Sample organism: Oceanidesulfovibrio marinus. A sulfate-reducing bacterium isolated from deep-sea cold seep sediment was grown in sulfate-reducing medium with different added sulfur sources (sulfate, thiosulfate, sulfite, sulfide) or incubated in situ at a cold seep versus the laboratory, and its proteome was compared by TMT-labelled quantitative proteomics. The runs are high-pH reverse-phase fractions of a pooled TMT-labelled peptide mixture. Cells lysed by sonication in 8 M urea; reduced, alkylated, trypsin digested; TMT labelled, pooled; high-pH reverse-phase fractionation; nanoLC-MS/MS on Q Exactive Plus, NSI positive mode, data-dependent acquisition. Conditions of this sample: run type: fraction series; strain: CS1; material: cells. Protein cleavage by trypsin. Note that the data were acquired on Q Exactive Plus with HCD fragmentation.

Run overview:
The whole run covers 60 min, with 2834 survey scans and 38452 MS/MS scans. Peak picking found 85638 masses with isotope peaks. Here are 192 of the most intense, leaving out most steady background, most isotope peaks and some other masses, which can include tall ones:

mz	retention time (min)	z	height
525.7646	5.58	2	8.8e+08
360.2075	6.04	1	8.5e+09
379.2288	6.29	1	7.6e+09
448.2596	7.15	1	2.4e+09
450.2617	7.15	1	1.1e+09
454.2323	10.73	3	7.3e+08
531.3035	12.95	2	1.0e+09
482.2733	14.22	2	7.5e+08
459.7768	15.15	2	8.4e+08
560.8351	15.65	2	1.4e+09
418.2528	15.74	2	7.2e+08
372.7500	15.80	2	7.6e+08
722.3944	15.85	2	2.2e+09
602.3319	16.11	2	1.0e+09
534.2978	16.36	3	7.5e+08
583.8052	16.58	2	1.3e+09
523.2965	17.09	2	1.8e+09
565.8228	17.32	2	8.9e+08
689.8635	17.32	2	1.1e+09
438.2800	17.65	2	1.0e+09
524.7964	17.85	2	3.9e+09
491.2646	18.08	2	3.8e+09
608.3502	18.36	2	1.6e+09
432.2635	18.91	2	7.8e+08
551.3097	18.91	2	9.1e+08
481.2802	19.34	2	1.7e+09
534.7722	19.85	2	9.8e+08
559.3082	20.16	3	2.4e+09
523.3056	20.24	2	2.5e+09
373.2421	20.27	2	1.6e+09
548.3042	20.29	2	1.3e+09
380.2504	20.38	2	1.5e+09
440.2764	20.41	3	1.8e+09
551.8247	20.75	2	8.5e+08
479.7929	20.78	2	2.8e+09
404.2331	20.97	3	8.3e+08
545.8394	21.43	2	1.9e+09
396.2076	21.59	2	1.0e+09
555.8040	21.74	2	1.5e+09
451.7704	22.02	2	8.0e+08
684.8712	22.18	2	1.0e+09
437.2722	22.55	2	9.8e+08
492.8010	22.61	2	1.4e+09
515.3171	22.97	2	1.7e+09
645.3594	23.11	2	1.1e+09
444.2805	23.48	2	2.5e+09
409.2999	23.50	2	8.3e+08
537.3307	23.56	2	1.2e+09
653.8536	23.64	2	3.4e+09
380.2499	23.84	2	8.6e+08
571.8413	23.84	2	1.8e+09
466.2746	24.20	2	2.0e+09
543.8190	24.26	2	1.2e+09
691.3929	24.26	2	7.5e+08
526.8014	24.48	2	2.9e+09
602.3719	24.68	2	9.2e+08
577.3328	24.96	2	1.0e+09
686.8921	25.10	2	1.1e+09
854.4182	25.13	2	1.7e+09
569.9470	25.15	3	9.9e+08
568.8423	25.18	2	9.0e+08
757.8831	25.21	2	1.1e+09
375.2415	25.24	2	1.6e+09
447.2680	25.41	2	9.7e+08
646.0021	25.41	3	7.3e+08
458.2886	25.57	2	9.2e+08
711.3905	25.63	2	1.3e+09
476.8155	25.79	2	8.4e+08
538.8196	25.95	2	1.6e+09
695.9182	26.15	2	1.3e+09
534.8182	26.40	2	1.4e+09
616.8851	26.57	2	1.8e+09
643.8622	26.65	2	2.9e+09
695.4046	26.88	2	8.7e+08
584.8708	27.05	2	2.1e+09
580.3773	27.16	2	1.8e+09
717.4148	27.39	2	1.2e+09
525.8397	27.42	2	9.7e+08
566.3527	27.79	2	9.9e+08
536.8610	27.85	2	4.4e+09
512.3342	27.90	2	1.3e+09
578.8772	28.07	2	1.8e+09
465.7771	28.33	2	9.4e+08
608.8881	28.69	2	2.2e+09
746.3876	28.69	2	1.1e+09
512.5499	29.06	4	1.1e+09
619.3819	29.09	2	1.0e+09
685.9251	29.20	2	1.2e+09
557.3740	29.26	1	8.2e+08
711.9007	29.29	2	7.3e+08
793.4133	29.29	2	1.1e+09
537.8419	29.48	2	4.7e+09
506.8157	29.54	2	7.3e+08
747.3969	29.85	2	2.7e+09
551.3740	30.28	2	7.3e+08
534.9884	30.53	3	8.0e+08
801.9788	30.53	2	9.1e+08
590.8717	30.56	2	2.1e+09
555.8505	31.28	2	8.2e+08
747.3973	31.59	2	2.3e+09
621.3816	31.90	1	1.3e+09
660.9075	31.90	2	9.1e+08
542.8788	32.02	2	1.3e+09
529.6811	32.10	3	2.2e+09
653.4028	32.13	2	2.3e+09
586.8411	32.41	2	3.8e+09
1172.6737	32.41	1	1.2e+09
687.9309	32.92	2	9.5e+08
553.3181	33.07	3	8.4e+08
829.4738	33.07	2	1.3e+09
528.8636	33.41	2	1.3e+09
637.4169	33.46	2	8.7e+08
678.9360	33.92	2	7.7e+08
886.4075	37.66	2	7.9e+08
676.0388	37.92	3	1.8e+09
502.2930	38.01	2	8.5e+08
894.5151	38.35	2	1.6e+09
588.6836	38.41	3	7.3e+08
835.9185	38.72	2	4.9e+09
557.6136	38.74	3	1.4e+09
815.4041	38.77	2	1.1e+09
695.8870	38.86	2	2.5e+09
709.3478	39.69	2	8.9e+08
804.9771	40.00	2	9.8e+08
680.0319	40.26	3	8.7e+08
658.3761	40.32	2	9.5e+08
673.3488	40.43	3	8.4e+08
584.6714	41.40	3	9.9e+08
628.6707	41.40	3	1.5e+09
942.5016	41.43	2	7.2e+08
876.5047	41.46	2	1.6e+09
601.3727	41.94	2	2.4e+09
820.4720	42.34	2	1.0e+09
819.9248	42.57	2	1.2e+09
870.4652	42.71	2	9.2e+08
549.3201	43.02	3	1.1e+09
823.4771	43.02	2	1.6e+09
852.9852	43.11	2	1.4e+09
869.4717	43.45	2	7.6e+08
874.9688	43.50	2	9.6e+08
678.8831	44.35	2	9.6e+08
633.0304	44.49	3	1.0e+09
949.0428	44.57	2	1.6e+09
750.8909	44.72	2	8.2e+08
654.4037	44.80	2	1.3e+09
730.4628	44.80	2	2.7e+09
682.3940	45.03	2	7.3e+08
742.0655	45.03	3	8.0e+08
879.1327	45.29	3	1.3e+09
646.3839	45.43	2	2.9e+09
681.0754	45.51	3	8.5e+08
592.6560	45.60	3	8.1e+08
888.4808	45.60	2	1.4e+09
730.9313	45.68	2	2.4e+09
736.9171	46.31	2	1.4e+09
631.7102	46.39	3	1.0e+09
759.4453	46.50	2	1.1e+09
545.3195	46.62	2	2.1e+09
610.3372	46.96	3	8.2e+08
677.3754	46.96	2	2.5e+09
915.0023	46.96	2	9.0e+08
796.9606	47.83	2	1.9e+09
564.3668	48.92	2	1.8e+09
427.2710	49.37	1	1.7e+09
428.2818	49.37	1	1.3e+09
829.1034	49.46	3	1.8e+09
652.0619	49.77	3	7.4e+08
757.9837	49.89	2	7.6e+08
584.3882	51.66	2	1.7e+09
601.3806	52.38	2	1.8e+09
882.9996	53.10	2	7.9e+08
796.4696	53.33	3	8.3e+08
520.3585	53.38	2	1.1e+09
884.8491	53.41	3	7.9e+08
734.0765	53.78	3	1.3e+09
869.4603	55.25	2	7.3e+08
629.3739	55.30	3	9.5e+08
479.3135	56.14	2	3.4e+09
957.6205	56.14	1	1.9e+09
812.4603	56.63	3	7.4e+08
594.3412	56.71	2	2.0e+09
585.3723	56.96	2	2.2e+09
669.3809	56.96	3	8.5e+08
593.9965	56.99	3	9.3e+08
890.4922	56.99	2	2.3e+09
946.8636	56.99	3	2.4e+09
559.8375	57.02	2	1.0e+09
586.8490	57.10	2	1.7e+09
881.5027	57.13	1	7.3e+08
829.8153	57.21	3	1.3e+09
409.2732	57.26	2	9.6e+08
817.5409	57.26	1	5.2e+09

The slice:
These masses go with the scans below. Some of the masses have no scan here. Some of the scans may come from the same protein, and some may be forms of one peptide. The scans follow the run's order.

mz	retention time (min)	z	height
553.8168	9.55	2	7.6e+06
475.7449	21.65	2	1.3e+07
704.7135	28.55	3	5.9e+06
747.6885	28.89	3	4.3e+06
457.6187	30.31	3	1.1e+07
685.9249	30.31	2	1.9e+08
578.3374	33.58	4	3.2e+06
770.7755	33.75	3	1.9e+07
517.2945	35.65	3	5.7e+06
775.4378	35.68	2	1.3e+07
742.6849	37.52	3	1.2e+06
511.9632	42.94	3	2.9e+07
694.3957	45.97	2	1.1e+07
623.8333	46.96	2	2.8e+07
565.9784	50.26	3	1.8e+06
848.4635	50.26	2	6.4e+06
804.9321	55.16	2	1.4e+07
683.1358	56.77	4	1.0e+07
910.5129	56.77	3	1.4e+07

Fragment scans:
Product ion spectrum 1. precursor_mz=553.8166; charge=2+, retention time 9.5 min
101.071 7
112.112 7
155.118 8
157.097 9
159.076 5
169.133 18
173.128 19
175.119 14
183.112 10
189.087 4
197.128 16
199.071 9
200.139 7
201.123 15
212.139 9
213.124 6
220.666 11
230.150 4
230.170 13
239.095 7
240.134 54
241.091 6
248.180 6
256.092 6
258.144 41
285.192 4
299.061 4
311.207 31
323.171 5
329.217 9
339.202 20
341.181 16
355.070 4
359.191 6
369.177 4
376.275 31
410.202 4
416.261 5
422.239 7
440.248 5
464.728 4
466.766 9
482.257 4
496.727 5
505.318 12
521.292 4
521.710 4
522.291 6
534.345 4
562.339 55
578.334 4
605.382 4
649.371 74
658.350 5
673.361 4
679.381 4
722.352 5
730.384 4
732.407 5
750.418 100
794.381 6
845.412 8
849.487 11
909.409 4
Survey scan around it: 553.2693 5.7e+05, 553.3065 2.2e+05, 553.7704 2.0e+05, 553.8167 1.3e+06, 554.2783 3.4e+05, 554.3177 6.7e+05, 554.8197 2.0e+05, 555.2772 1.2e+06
Identified fragments: y1 +K(+229.16) = 376.275; y2 +E = 505.318; y3 +G = 562.339; y4 +S = 649.371; y5 +T = 750.418; y6 +V = 849.487; b2 +VG = 157.097; b3 +T = 258.144; y5-H2O = 732.407; y7-H2O(2+) = 466.766; b3-H2O = 240.134; b4-H2O = 339.202; b5-H2O = 440.248; a3 = 230.150; internal GT = 159.076; internal TV-CO = 173.128; internal TV-H2O = 183.112; internal TS = 189.087; internal TV = 201.123; internal GTVT = 359.191; tag ion = 230.170
Peptide candidates:
* VGTVTSGEK(+229.16), probability 99%

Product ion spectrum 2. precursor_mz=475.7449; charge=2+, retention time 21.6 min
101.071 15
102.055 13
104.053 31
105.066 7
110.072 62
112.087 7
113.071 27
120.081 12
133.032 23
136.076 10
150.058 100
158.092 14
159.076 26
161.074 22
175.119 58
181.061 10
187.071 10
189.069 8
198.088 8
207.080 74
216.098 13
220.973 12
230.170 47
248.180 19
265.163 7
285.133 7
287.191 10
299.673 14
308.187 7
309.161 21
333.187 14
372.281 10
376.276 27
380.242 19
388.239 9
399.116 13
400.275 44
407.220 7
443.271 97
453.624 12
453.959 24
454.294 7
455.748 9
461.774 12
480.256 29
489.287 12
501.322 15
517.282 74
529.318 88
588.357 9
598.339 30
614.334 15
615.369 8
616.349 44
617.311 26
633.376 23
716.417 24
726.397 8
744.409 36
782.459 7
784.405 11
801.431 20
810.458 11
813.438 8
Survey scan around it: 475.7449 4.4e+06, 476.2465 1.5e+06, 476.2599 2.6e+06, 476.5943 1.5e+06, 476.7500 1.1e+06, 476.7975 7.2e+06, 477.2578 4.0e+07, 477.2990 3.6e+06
Identified fragments: y1 +M = 150.058; y2 +G = 207.080; b1 +(+229.16)-G = 287.191; b2 +L = 400.275; b3 +E = 529.318; b4 +S = 616.349; b5 +Q = 744.409; b6 +G = 801.431; y2-H2O = 189.069; b4-H2O = 598.339; b5-H2O = 726.397; b6-NH3 = 784.405; a2 = 372.281; a3 = 501.322; a4 = 588.357; a5 = 716.417; imm. Q = 101.071; imm. E = 102.055; imm. M = 104.053; tag ion = 230.170
Peptide candidates:
* (+229.16)-GLESQGM, probability 99%

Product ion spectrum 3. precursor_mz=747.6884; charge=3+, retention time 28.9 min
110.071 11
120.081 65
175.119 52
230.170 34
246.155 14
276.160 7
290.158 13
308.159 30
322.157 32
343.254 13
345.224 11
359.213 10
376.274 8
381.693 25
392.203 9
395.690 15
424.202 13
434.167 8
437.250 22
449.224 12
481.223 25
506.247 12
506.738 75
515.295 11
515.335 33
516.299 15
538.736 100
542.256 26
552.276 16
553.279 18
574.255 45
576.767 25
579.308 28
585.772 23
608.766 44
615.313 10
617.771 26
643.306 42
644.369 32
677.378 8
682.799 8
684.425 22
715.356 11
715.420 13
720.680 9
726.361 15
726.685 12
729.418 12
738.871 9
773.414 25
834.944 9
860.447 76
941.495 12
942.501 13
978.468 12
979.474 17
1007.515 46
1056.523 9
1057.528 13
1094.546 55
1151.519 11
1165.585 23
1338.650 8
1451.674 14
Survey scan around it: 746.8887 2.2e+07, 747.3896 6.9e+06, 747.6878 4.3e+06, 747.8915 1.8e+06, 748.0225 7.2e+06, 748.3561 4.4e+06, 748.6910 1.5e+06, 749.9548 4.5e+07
Identified fragments: y1 +R = 175.119; y2 +A = 246.155; y3 +V = 345.224; y5 +GL = 515.335; y6 +E = 644.369; y7 +E = 773.414; y8 +S = 860.447; y9 +F = 1007.515; y10 +S = 1094.546; y11 +A = 1165.585; y14 +GND = 1451.674; b1 +(+229.16)-E = 359.213; b2 +M(+15.99) = 506.247; b3 +H = 643.306; b3(2+) = 322.157; b4(2+) +F = 395.690; b5(2+) +G = 424.202; b6(2+) +N = 481.223; b7(2+) +D = 538.736; b8(2+) +A = 574.255; b9(2+) +S = 617.771; b3-CH4SO = 579.308; b9-H2O(2+) = 608.766; b10-NH3(2+) = 682.799; a3 = 615.313; internal FGND = 434.167; imm. H = 110.071; imm. F = 120.081; tag ion = 230.170
Peptide candidates:
* (+229.16)-EM(+15.99)HFGNDASFSEEGLVAR, probability 99%

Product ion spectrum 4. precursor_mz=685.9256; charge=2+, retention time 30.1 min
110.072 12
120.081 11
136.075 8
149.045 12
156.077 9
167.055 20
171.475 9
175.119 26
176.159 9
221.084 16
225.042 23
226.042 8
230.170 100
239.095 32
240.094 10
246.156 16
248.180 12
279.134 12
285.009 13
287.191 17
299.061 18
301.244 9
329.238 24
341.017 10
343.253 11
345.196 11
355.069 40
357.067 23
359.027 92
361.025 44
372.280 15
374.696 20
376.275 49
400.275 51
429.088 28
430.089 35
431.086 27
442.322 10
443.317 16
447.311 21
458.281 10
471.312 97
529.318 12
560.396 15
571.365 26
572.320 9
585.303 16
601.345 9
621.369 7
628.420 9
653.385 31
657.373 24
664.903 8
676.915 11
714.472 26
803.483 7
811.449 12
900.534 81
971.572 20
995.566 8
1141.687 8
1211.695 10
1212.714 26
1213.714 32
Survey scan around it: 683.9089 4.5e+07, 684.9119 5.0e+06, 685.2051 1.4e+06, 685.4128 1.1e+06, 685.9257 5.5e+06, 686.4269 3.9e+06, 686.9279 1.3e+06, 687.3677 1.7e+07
Identified fragments: y1 +K(+229.16) = 376.275; y2 +A = 447.311; y3 +L = 560.396; y6 +GGE = 803.483; y7 +P = 900.534; y8 +A = 971.572; b1 +(+229.16)-G = 287.191; b2 +L = 400.275; b3 +A = 471.312; b7 = 811.449; b9 +LA = 995.566; a2 = 372.280; a3 = 443.317; prec-H2O(2+) = 676.915; tag ion = 230.170
Peptide candidates:
* (+229.16)-GLAPGGELAK(+229.16), probability 99%

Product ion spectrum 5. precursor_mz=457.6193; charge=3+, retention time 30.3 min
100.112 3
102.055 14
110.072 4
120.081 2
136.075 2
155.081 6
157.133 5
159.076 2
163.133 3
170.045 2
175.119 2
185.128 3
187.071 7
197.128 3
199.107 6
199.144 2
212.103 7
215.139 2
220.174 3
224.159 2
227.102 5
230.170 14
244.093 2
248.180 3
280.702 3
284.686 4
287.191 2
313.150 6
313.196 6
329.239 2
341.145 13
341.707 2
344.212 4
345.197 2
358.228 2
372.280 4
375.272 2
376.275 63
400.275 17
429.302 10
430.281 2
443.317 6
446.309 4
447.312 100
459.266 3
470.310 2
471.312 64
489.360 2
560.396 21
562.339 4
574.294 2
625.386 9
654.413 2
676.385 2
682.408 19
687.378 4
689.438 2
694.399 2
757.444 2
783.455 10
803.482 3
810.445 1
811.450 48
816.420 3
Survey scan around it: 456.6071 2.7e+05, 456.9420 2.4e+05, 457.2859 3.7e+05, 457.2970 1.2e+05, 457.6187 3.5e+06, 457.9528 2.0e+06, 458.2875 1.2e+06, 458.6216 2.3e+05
The same neutral mass as scan 4, in a different charge state and at about the same time. Recurring here: scan 4's b1, b2, b3, b7, y1, y2, y3 and y6.
Identified fragments: y1 +K(+229.16) = 376.275; y2 +A = 447.312; y2(2+) = 224.159; y3 +L = 560.396; y3(2+) = 280.702; y4 +E = 689.438; y6 +GG = 803.482; b1 +(+229.16)-G = 287.191; b2 +L = 400.275; b3 +A = 471.312; b5 +PG = 625.386; b6 +G = 682.408; b7 +E = 811.450; y2-H2O = 429.302; y2-NH3 = 430.281; a2 = 372.280; a3 = 443.317; a6 = 654.413; a7 = 783.455; internal PG = 155.081; internal LA-CO = 157.133; internal GE-CO = 159.076; internal LA = 185.128; internal GE = 187.071; internal PGG = 212.103; internal GGE = 244.093; internal PGGE = 341.145; imm. E = 102.055; tag ion = 230.170
Peptide candidates:
* (+229.16)-GLAPGGELAK(+229.16), probability 99%

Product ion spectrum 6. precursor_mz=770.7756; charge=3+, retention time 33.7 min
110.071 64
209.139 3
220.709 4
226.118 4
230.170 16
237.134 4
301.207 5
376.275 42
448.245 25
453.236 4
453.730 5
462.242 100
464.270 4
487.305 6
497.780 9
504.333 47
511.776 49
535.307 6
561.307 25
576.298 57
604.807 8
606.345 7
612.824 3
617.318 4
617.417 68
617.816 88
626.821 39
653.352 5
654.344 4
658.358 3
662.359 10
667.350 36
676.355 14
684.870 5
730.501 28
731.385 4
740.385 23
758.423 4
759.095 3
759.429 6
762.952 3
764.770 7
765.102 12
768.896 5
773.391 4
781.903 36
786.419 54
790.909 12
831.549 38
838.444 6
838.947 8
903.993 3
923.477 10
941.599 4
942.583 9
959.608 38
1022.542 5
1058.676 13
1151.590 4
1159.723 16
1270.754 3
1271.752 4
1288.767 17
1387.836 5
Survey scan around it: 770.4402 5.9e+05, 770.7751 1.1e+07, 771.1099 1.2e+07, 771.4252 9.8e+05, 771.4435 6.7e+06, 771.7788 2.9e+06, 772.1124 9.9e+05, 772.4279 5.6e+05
Identified fragments: y1 +K(+229.16) = 376.275; y2 +Q = 504.333; y3 +L = 617.417; y4 +I = 730.501; y5 +T = 831.549; y6 +Q = 959.608; y7 +V = 1058.676; y8 +T = 1159.723; y9 +E = 1288.767; y10 +V = 1387.836; y11(2+) +H = 762.952; b3 +(+229.16)-TTE = 561.307; b4 +P = 658.358; b5 +Q = 786.419; b6 +H = 923.477; b6(2+) = 462.242; b7 +V = 1022.542; b7(2+) = 511.776; b8 +E = 1151.590; b8(2+) = 576.298; b9(2+) +T = 626.821; b10(2+) +V = 676.355; b11(2+) +Q = 740.385; b12(2+) +T = 790.909; b14(2+) +IL = 903.993; y2-NH3 = 487.305; y6-H2O = 941.599; y6-NH3 = 942.583; y9-H2O = 1270.754; b6-H2O(2+) = 453.236; b6-NH3(2+) = 453.730; b9-H2O(2+) = 617.816; b10-H2O(2+) = 667.350; b11-H2O(2+) = 731.385; b12-H2O(2+) = 781.903; b13-H2O(2+) = 838.444; a5 = 758.423; prec-H2O(3+) = 764.770; prec-NH3(3+) = 765.102; internal HV-CO = 209.139; internal PQ = 226.118; internal HV = 237.134; imm. H = 110.071; tag ion = 230.170; b13-H2O(2+) isotope = 838.947; y9-H2O isotope = 1271.752
Peptide candidates:
* (+229.16)-TTEPQHVETVQTILQK(+229.16), probability 99%

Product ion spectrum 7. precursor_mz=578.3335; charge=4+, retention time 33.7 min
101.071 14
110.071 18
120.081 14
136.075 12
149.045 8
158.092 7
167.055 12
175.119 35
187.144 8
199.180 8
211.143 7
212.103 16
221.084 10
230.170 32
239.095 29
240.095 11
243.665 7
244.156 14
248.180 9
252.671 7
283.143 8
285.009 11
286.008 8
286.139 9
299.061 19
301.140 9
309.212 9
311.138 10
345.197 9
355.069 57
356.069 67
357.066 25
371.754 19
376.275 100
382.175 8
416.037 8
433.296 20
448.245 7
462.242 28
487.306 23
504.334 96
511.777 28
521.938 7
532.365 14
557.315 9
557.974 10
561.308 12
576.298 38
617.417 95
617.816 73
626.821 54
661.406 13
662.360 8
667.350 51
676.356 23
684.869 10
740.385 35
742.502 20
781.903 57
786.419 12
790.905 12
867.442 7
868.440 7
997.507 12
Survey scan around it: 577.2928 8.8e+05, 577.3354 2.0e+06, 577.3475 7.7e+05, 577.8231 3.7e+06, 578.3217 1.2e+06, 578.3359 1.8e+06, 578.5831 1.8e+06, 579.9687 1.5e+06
Same neutral mass as scan 6, at another charge and at about the same time. The peaks in common include that scan's b8(2+), b9(2+), b10(2+), b11(2+), b12(2+), y1, y2 and y3.
Identified fragments: y1 +K(+229.16) = 376.275; y2 +Q = 504.334; y2(2+) = 252.671; y3 +L = 617.417; y3(2+) = 309.212; b3 +(+229.16)-TTE = 561.308; b5 +PQ = 786.419; b6(2+) +H = 462.242; b7(2+) +V = 511.777; b8(2+) +E = 576.298; b9(2+) +T = 626.821; b10(2+) +V = 676.356; b11(2+) +Q = 740.385; b12(2+) +T = 790.905; y2-NH3 = 487.306; y2-NH3(2+) = 244.156; b9-H2O(2+) = 617.816; b10-H2O(2+) = 667.350; b12-H2O(2+) = 781.903; imm. Q = 101.071; imm. H = 110.071; tag ion = 230.170
Peptide candidates:
* (+229.16)-TTEPQHVETVQTILQK(+229.16), probability 99%

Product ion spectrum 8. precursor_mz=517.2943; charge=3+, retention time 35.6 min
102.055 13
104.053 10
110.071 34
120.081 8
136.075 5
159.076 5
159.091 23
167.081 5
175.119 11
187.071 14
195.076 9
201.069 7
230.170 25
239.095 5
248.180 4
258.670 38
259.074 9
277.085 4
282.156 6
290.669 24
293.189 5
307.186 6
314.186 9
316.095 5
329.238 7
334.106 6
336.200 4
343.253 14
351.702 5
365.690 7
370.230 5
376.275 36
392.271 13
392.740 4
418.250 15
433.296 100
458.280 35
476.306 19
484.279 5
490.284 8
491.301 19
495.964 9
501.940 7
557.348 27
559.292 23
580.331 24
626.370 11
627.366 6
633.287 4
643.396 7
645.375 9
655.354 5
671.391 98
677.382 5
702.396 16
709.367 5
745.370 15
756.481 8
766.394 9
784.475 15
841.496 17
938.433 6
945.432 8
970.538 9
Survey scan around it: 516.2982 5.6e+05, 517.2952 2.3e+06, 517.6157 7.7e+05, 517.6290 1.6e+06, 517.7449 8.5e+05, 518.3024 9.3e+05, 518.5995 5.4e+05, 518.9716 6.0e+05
Identified fragments: y1 +K(+229.16) = 376.275; y2 +G = 433.296; y3 +M(+15.99) = 580.331; y3(2+) = 290.669; y4 +E = 709.367; y5 +G = 766.394; b1 +(+229.16)-L = 343.253; b2 +D = 458.280; b3 +V = 557.348; b4 +N = 671.391; b5 +L = 784.475; b6 +G = 841.496; b7 +E = 970.538; y3-CH4SO(2+) = 258.670; y3-NH3(2+) = 282.156; y4-CH4SO = 645.375; y5-CH4SO = 702.396; a4 = 643.396; a5 = 756.481; internal GE-CO = 159.076; internal GE = 187.071; internal EM(+15.99)-H2O = 259.074; internal EM(+15.99) = 277.085; internal GEM(+15.99)-H2O = 316.095; internal GEM(+15.99) = 334.106; imm. E = 102.055; imm. M = 104.053; tag ion = 230.170
Peptide candidates:
* (+229.16)-LDVNLGEM(+15.99)GK(+229.16), probability 99%

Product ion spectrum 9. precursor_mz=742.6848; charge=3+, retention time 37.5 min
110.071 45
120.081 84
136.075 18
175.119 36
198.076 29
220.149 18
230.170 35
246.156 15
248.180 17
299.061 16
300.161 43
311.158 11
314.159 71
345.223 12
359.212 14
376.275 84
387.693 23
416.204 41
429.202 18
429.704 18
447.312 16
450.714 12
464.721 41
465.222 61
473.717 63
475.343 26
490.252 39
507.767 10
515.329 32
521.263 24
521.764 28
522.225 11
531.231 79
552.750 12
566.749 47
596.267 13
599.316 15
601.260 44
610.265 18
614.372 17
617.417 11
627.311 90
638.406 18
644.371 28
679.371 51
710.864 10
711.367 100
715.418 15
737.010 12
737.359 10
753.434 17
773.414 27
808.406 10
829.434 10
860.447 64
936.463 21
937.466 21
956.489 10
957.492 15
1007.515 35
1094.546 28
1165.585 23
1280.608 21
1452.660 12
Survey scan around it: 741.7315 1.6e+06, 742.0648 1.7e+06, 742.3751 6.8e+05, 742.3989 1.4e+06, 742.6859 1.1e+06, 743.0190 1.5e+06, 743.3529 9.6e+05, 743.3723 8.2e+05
Compared with scan 3, the neutral mass is about 15.01 Da lighter. Recurring here: that scan's y3, y5, y6, y7, y8, y9, y10 and y11. Moved by the same mass, divided by the ion's charge: that scan's b6(2+) to 473.717, b7(2+) to 531.231, b8(2+) to 566.749, b9(2+) to 610.265.
Identified fragments: y1 +R = 175.119; y2 +A = 246.156; y3 +V = 345.223; y5 +GL = 515.329; y6 +E = 644.371; y7 +E = 773.414; y8 +S = 860.447; y9 +F = 1007.515; y10 +S = 1094.546; y11 +A = 1165.585; y12 +D = 1280.608; y14 +GN(+0.98) = 1452.660; b1 +(+229.16)-E = 359.212; b2 +M = 490.252; b3 +H = 627.311; b3(2+) = 314.159; b4(2+) +F = 387.693; b5(2+) +G = 416.204; b6(2+) +N(+0.98) = 473.717; b7(2+) +D = 531.231; b8(2+) +A = 566.749; b9(2+) +S = 610.265; b7-H2O(2+) = 522.225; b9-H2O(2+) = 601.260; a3 = 599.316; prec-NH3(3+) = 737.010; imm. H = 110.071; imm. F = 120.081; tag ion = 230.170
Peptide candidates:
* (+229.16)-EMHFGN(+0.98)DASFSEEGLVAR, probability 99%

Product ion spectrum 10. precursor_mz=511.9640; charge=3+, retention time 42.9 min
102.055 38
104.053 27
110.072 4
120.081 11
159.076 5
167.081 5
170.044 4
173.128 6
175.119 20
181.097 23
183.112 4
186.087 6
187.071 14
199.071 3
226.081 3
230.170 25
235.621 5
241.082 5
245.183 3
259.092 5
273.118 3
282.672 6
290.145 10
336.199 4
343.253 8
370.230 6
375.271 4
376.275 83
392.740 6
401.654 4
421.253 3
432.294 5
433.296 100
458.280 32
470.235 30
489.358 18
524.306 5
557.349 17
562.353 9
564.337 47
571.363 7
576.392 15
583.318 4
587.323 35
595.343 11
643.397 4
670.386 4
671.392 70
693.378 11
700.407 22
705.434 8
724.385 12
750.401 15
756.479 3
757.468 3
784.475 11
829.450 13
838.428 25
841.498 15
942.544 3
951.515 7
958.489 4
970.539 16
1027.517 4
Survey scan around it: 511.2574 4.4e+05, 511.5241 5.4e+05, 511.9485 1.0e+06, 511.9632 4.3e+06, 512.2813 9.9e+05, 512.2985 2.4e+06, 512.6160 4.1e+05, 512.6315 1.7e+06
Relative to scan 8, this peptide measures about 15.99 Da lighter. The peaks in common include scan 8's b2, b3, b4, b5, b6, b7, y1 and y2. Moved by the same mass, divided by the ion's charge: scan 8's y3 to 564.337, y3(2+) to 282.672, y4 to 693.378, y5 to 750.401.
Identified fragments: y1 +K(+229.16) = 376.275; y2 +G = 433.296; y3 +M = 564.337; y3(2+) = 282.672; y4 +E = 693.378; y5 +G = 750.401; b1 +(+229.16)-L = 343.253; b2 +D = 458.280; b3 +V = 557.349; b4 +N = 671.392; b5 +L = 784.475; b6 +G = 841.498; b7 +E = 970.539; a4 = 643.397; a5 = 756.479; a7 = 942.544; internal GE-CO = 159.076; internal GE = 187.071; imm. E = 102.055; imm. M = 104.053; tag ion = 230.170
Peptide candidates:
* (+229.16)-LDVNLGEMGK(+229.16), probability 99%

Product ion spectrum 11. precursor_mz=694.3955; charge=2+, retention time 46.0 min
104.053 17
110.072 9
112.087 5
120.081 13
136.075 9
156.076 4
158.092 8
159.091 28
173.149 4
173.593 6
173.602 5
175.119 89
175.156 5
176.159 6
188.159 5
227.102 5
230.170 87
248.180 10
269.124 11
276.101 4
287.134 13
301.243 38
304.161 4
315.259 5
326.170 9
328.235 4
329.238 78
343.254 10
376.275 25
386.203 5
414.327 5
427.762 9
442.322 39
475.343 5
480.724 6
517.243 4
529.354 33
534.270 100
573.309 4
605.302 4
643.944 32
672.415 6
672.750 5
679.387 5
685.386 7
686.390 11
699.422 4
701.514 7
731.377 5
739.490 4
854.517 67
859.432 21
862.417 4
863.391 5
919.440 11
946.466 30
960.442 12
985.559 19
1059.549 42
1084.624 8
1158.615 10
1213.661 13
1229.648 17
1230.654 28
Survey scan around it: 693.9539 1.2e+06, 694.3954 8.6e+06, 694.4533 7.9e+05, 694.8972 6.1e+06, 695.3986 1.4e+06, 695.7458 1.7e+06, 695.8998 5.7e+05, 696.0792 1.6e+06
Identified fragments: y1 +R = 175.119; y2 +E = 304.161; y4 +MV = 534.270; y7 +PLD = 859.432; y8 +S = 946.466; y9 +I = 1059.549; b1 +(+229.16)-V = 329.238; b2 +I = 442.322; b3 +S = 529.354; b5 +PL = 739.490; b6 +D = 854.517; b7 +M = 985.559; b8 +V = 1084.624; b9 +E = 1213.661; y1-NH3 = 158.092; y2-NH3 = 287.134; y3-NH3 = 386.203; y4-NH3 = 517.243; a1 = 301.243; a2 = 414.327; prec-H2O(2+) = 685.386; internal PLD = 326.170; imm. M = 104.053; imm. R-NH3 = 112.087; tag ion = 230.170
Peptide candidates:
* (+229.16)-VISPLDMVER, probability 99%

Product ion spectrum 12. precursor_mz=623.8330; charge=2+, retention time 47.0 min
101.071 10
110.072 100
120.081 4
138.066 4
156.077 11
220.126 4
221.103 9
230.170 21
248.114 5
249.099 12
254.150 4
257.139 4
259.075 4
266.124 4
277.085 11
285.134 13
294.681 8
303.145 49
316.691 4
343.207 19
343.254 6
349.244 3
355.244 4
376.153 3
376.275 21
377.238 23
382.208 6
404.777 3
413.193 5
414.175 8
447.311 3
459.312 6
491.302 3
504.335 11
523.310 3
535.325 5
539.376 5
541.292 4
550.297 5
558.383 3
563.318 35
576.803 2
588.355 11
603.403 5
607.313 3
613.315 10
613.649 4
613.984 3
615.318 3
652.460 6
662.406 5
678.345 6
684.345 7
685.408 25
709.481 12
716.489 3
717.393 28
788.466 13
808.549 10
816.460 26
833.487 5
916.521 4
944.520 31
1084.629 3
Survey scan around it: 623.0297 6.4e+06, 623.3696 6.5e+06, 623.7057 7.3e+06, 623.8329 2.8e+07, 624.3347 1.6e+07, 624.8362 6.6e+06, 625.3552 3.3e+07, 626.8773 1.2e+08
Identified fragments: y2 +HF = 303.145; y6 = 684.345; b1 +(+229.16)-F = 377.238; b2 +W = 563.318; b4 +PG = 717.393; b5 +V = 816.460; b6 +Q = 944.520; b7(2+) +H = 541.292; y2-H2O = 285.134; y3-H2O = 413.193; y3-NH3 = 414.175; a1 = 349.244; a2 = 535.325; a5 = 788.466; a6 = 916.521; prec-NH3(2+) = 615.318; internal PGV = 254.150; internal QH = 266.124; internal PGVQ = 382.208; imm. Q = 101.071; imm. H = 110.072; imm. F = 120.081; tag ion = 230.170
Peptide candidates:
* (+229.16)-FWPGVQHF, probability 98%

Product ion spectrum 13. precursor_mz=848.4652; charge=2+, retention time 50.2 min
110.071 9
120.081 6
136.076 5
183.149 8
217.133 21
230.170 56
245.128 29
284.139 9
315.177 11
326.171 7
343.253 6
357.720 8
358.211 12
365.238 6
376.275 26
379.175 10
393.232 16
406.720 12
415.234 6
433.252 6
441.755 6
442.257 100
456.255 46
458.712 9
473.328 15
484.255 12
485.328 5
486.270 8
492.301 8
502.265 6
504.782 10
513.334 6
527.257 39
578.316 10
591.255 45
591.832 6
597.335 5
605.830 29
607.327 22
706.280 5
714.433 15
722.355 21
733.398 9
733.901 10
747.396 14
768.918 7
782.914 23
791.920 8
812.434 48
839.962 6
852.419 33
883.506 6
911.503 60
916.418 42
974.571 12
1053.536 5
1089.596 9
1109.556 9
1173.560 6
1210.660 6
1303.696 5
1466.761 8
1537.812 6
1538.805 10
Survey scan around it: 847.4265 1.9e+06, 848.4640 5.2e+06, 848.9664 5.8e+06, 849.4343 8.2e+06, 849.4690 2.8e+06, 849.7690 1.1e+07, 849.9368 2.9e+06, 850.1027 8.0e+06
Identified fragments: y4 = 486.270; y6 +MK(+229.16) = 974.571; y7 +D = 1089.596; y9 +VD = 1303.696; b1 +(+229.16)-Y = 393.232; b2 +V = 492.301; b3 +D = 607.327; b4 +D = 722.355; b6 +MK(+229.16) = 1210.660; b6(2+) = 605.830; b8(2+) +PW = 747.396; b9(2+) +A = 782.914; a1 = 365.238; imm. Y = 136.076; tag ion = 230.170
Peptide candidates:
* (+229.16)-YVDDMK(+229.16)PWAL, probability 99%

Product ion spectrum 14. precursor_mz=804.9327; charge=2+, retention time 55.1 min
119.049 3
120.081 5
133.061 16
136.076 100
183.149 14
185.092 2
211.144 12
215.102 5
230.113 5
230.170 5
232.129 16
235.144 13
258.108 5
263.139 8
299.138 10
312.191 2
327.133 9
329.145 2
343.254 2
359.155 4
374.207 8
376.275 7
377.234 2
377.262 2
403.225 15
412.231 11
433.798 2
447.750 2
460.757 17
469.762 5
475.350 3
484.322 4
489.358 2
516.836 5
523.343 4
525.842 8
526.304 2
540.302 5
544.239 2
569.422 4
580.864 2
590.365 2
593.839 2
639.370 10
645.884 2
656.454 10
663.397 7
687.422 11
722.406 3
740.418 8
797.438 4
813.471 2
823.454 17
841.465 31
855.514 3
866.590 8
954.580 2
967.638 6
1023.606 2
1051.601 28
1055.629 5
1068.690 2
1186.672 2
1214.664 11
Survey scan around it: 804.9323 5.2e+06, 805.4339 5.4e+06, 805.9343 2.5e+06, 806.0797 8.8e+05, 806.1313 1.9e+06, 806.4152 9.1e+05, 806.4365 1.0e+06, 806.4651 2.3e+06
Identified fragments: y1 +N = 133.061; y2 +V = 232.129; b1 +(+229.16)-F = 377.234; b2 +Y = 540.302; b3 +V = 639.370; b4 +T = 740.418; b5 +T = 841.465; b7 +PI = 1051.601; b8 +Y = 1214.664; y2-NH3 = 215.102; b4-H2O = 722.406; b5-H2O = 823.454; a5 = 813.471; a7 = 1023.606; a8 = 1186.672; internal PI-CO = 183.149; internal PI = 211.144; internal YV-CO = 235.144; internal YV = 263.139; internal YY-CO = 299.138; internal TPI = 312.191; internal YY = 327.133; internal PIY = 374.207; imm. F = 120.081; imm. Y = 136.076; tag ion = 230.170
Peptide candidates:
* (+229.16)-FYVTTPIYYVN, probability 99%

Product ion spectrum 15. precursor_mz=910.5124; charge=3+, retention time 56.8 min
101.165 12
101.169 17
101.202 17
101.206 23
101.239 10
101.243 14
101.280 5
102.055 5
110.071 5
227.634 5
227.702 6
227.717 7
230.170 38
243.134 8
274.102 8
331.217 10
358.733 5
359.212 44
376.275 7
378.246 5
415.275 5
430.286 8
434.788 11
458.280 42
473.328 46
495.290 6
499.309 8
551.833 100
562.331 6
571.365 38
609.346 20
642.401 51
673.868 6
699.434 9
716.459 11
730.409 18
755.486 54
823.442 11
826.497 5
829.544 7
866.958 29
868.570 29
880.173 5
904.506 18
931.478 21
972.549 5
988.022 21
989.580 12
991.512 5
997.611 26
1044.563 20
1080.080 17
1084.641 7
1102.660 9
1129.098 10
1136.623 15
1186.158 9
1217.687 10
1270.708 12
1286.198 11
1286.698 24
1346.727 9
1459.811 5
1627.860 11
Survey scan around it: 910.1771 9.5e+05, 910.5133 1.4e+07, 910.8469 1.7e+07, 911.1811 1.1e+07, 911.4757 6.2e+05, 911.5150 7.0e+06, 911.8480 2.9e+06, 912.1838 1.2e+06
Identified fragments: y1 +K(+229.16) = 376.275; y2 +P = 473.328; y4 +SR = 716.459; y4(2+) = 358.733; y5 +I = 829.544; y5(2+) = 415.275; y6 +C(+57.02) = 989.580; y6(2+) = 495.290; y7 +L = 1102.660; y7(2+) = 551.833; y8 +D = 1217.687; y8(2+) = 609.346; y9 +E = 1346.727; y9(2+) = 673.868; y10 +L = 1459.811; y10(2+) = 730.409; y12(2+) +GE = 823.442; y13(2+) +S = 866.958; y14(2+) +E = 931.478; y15(2+) +L = 988.022; y16(2+) +L = 1044.563; y17(2+) +A = 1080.080; y18(2+) +L = 1136.623; y19(2+) +V = 1186.158; b1 +(+229.16)-E = 359.212; b2 +V = 458.280; b3 +L = 571.365; b4 +A = 642.401; b5 +L = 755.486; b6 +L = 868.570; b7 +E = 997.611; b8 +S = 1084.641; b10 +GE = 1270.708; b13 +LED = 1627.860; b18(2+) = 1129.098; y4-NH3 = 699.434; y6-NH3 = 972.549; a1 = 331.217; a2 = 430.286; prec-H2O(3+) = 904.506; internal LE = 243.134; internal ESG = 274.102; imm. E = 102.055; tag ion = 230.170
Peptide candidates:
* (+229.16)-EVLALLESGELEDLC(+57.02)ISRPK(+229.16), probability 99%

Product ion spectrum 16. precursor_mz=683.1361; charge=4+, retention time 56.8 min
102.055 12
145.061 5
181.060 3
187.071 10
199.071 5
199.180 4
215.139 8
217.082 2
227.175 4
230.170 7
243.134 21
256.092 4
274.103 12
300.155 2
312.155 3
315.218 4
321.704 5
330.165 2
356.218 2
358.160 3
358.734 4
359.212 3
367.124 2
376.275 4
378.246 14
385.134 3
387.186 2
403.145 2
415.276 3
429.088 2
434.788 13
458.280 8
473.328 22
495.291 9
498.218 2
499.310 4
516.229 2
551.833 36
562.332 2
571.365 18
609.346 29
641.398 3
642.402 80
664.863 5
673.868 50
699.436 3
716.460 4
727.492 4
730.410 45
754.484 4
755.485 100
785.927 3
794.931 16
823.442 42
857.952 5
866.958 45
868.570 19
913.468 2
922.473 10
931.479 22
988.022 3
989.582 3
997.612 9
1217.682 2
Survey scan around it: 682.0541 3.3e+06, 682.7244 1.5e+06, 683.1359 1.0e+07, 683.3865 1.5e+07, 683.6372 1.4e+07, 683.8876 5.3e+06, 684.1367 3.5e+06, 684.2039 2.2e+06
The same neutral mass as scan 15, in a different charge state and at about the same time. The peaks in common include scan 15's y8, y8(2+), y9(2+), y10(2+), y12(2+), y13(2+), y14(2+) and y15(2+).
Identified fragments: y1 +K(+229.16) = 376.275; y2 +P = 473.328; y3(2+) +R = 315.218; y4 +S = 716.460; y4(2+) = 358.734; y5(2+) +I = 415.276; y6 +C(+57.02) = 989.582; y6(2+) = 495.291; y7(2+) +L = 551.833; y8 +D = 1217.682; y8(2+) = 609.346; y9(2+) +E = 673.868; y10(2+) +L = 730.410; y11(2+) +E = 794.931; y12(2+) +G = 823.442; y13(2+) +S = 866.958; y14(2+) +E = 931.479; y15(2+) +L = 988.022; b1 +(+229.16)-E = 359.212; b2 +V = 458.280; b3 +L = 571.365; b4 +A = 642.402; b5 +L = 755.485; b6 +L = 868.570; b7 +E = 997.612; y4-NH3 = 699.436; y9-H2O(2+) = 664.863; y11-H2O(2+) = 785.927; y13-H2O(2+) = 857.952; y14-H2O(2+) = 922.473; a5 = 727.492; internal SG = 145.061; internal GE = 187.071; internal ES-H2O = 199.071; internal LL-CO = 199.180; internal LE-CO = 215.139; internal ES = 217.082; internal LL = 227.175; internal LE = 243.134; internal ESG-H2O = 256.092; internal ESG = 274.103; internal GEL = 300.155; internal LES-H2O = 312.155; internal LES = 330.165; internal LLE = 356.218; internal LED = 358.160; internal LESG = 387.186; internal ESGE = 403.145; imm. E = 102.055; tag ion = 230.170
Peptide candidates:
* (+229.16)-EVLALLESGELEDLC(+57.02)ISRPK(+229.16), probability 99%

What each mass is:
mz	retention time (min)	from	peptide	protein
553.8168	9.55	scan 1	VGTVTSGEK(+229.16)	metG
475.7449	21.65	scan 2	(+229.16)-GLESQGM	metG
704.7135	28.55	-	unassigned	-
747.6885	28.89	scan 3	(+229.16)-EM(+15.99)HFGNDASFSEEGLVAR	metG
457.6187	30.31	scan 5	(+229.16)-GLAPGGELAK(+229.16)	metG
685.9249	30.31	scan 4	(+229.16)-GLAPGGELAK(+229.16)	metG
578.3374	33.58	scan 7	(+229.16)-TTEPQHVETVQTILQK(+229.16)	metG
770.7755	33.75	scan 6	(+229.16)-TTEPQHVETVQTILQK(+229.16)	metG
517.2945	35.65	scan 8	(+229.16)-LDVNLGEM(+15.99)GK(+229.16)	metG
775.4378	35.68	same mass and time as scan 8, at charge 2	(+229.16)-LDVNLGEM(+15.99)GK(+229.16)	metG
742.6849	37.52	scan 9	(+229.16)-EMHFGN(+0.98)DASFSEEGLVAR	metG
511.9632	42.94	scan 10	(+229.16)-LDVNLGEMGK(+229.16)	metG
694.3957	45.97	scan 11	(+229.16)-VISPLDMVER	metG
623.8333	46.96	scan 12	(+229.16)-FWPGVQHF	metG
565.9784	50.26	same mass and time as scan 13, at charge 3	(+229.16)-YVDDMK(+229.16)PWAL	metG
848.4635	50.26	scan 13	(+229.16)-YVDDMK(+229.16)PWAL	metG
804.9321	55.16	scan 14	(+229.16)-FYVTTPIYYVN	metG
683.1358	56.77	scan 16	(+229.16)-EVLALLESGELEDLC(+57.02)ISRPK(+229.16)	metG
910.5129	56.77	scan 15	(+229.16)-EVLALLESGELEDLC(+57.02)ISRPK(+229.16)	metG

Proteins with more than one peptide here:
- Scans 1, 2, 3, 4, 5, 6, 7, 8, 9, 10, 11, 12, 13, 14, 15 and 16: 11 peptides of Methionine--tRNA ligase (metG, A0ABX6NAD1). These scans cover residues 4-14, 94-109, 188-207, 249-256, 304-313, 326-343, 421-430, 492-501, 560-568, 578-587 and 621-627 of its 653 residues.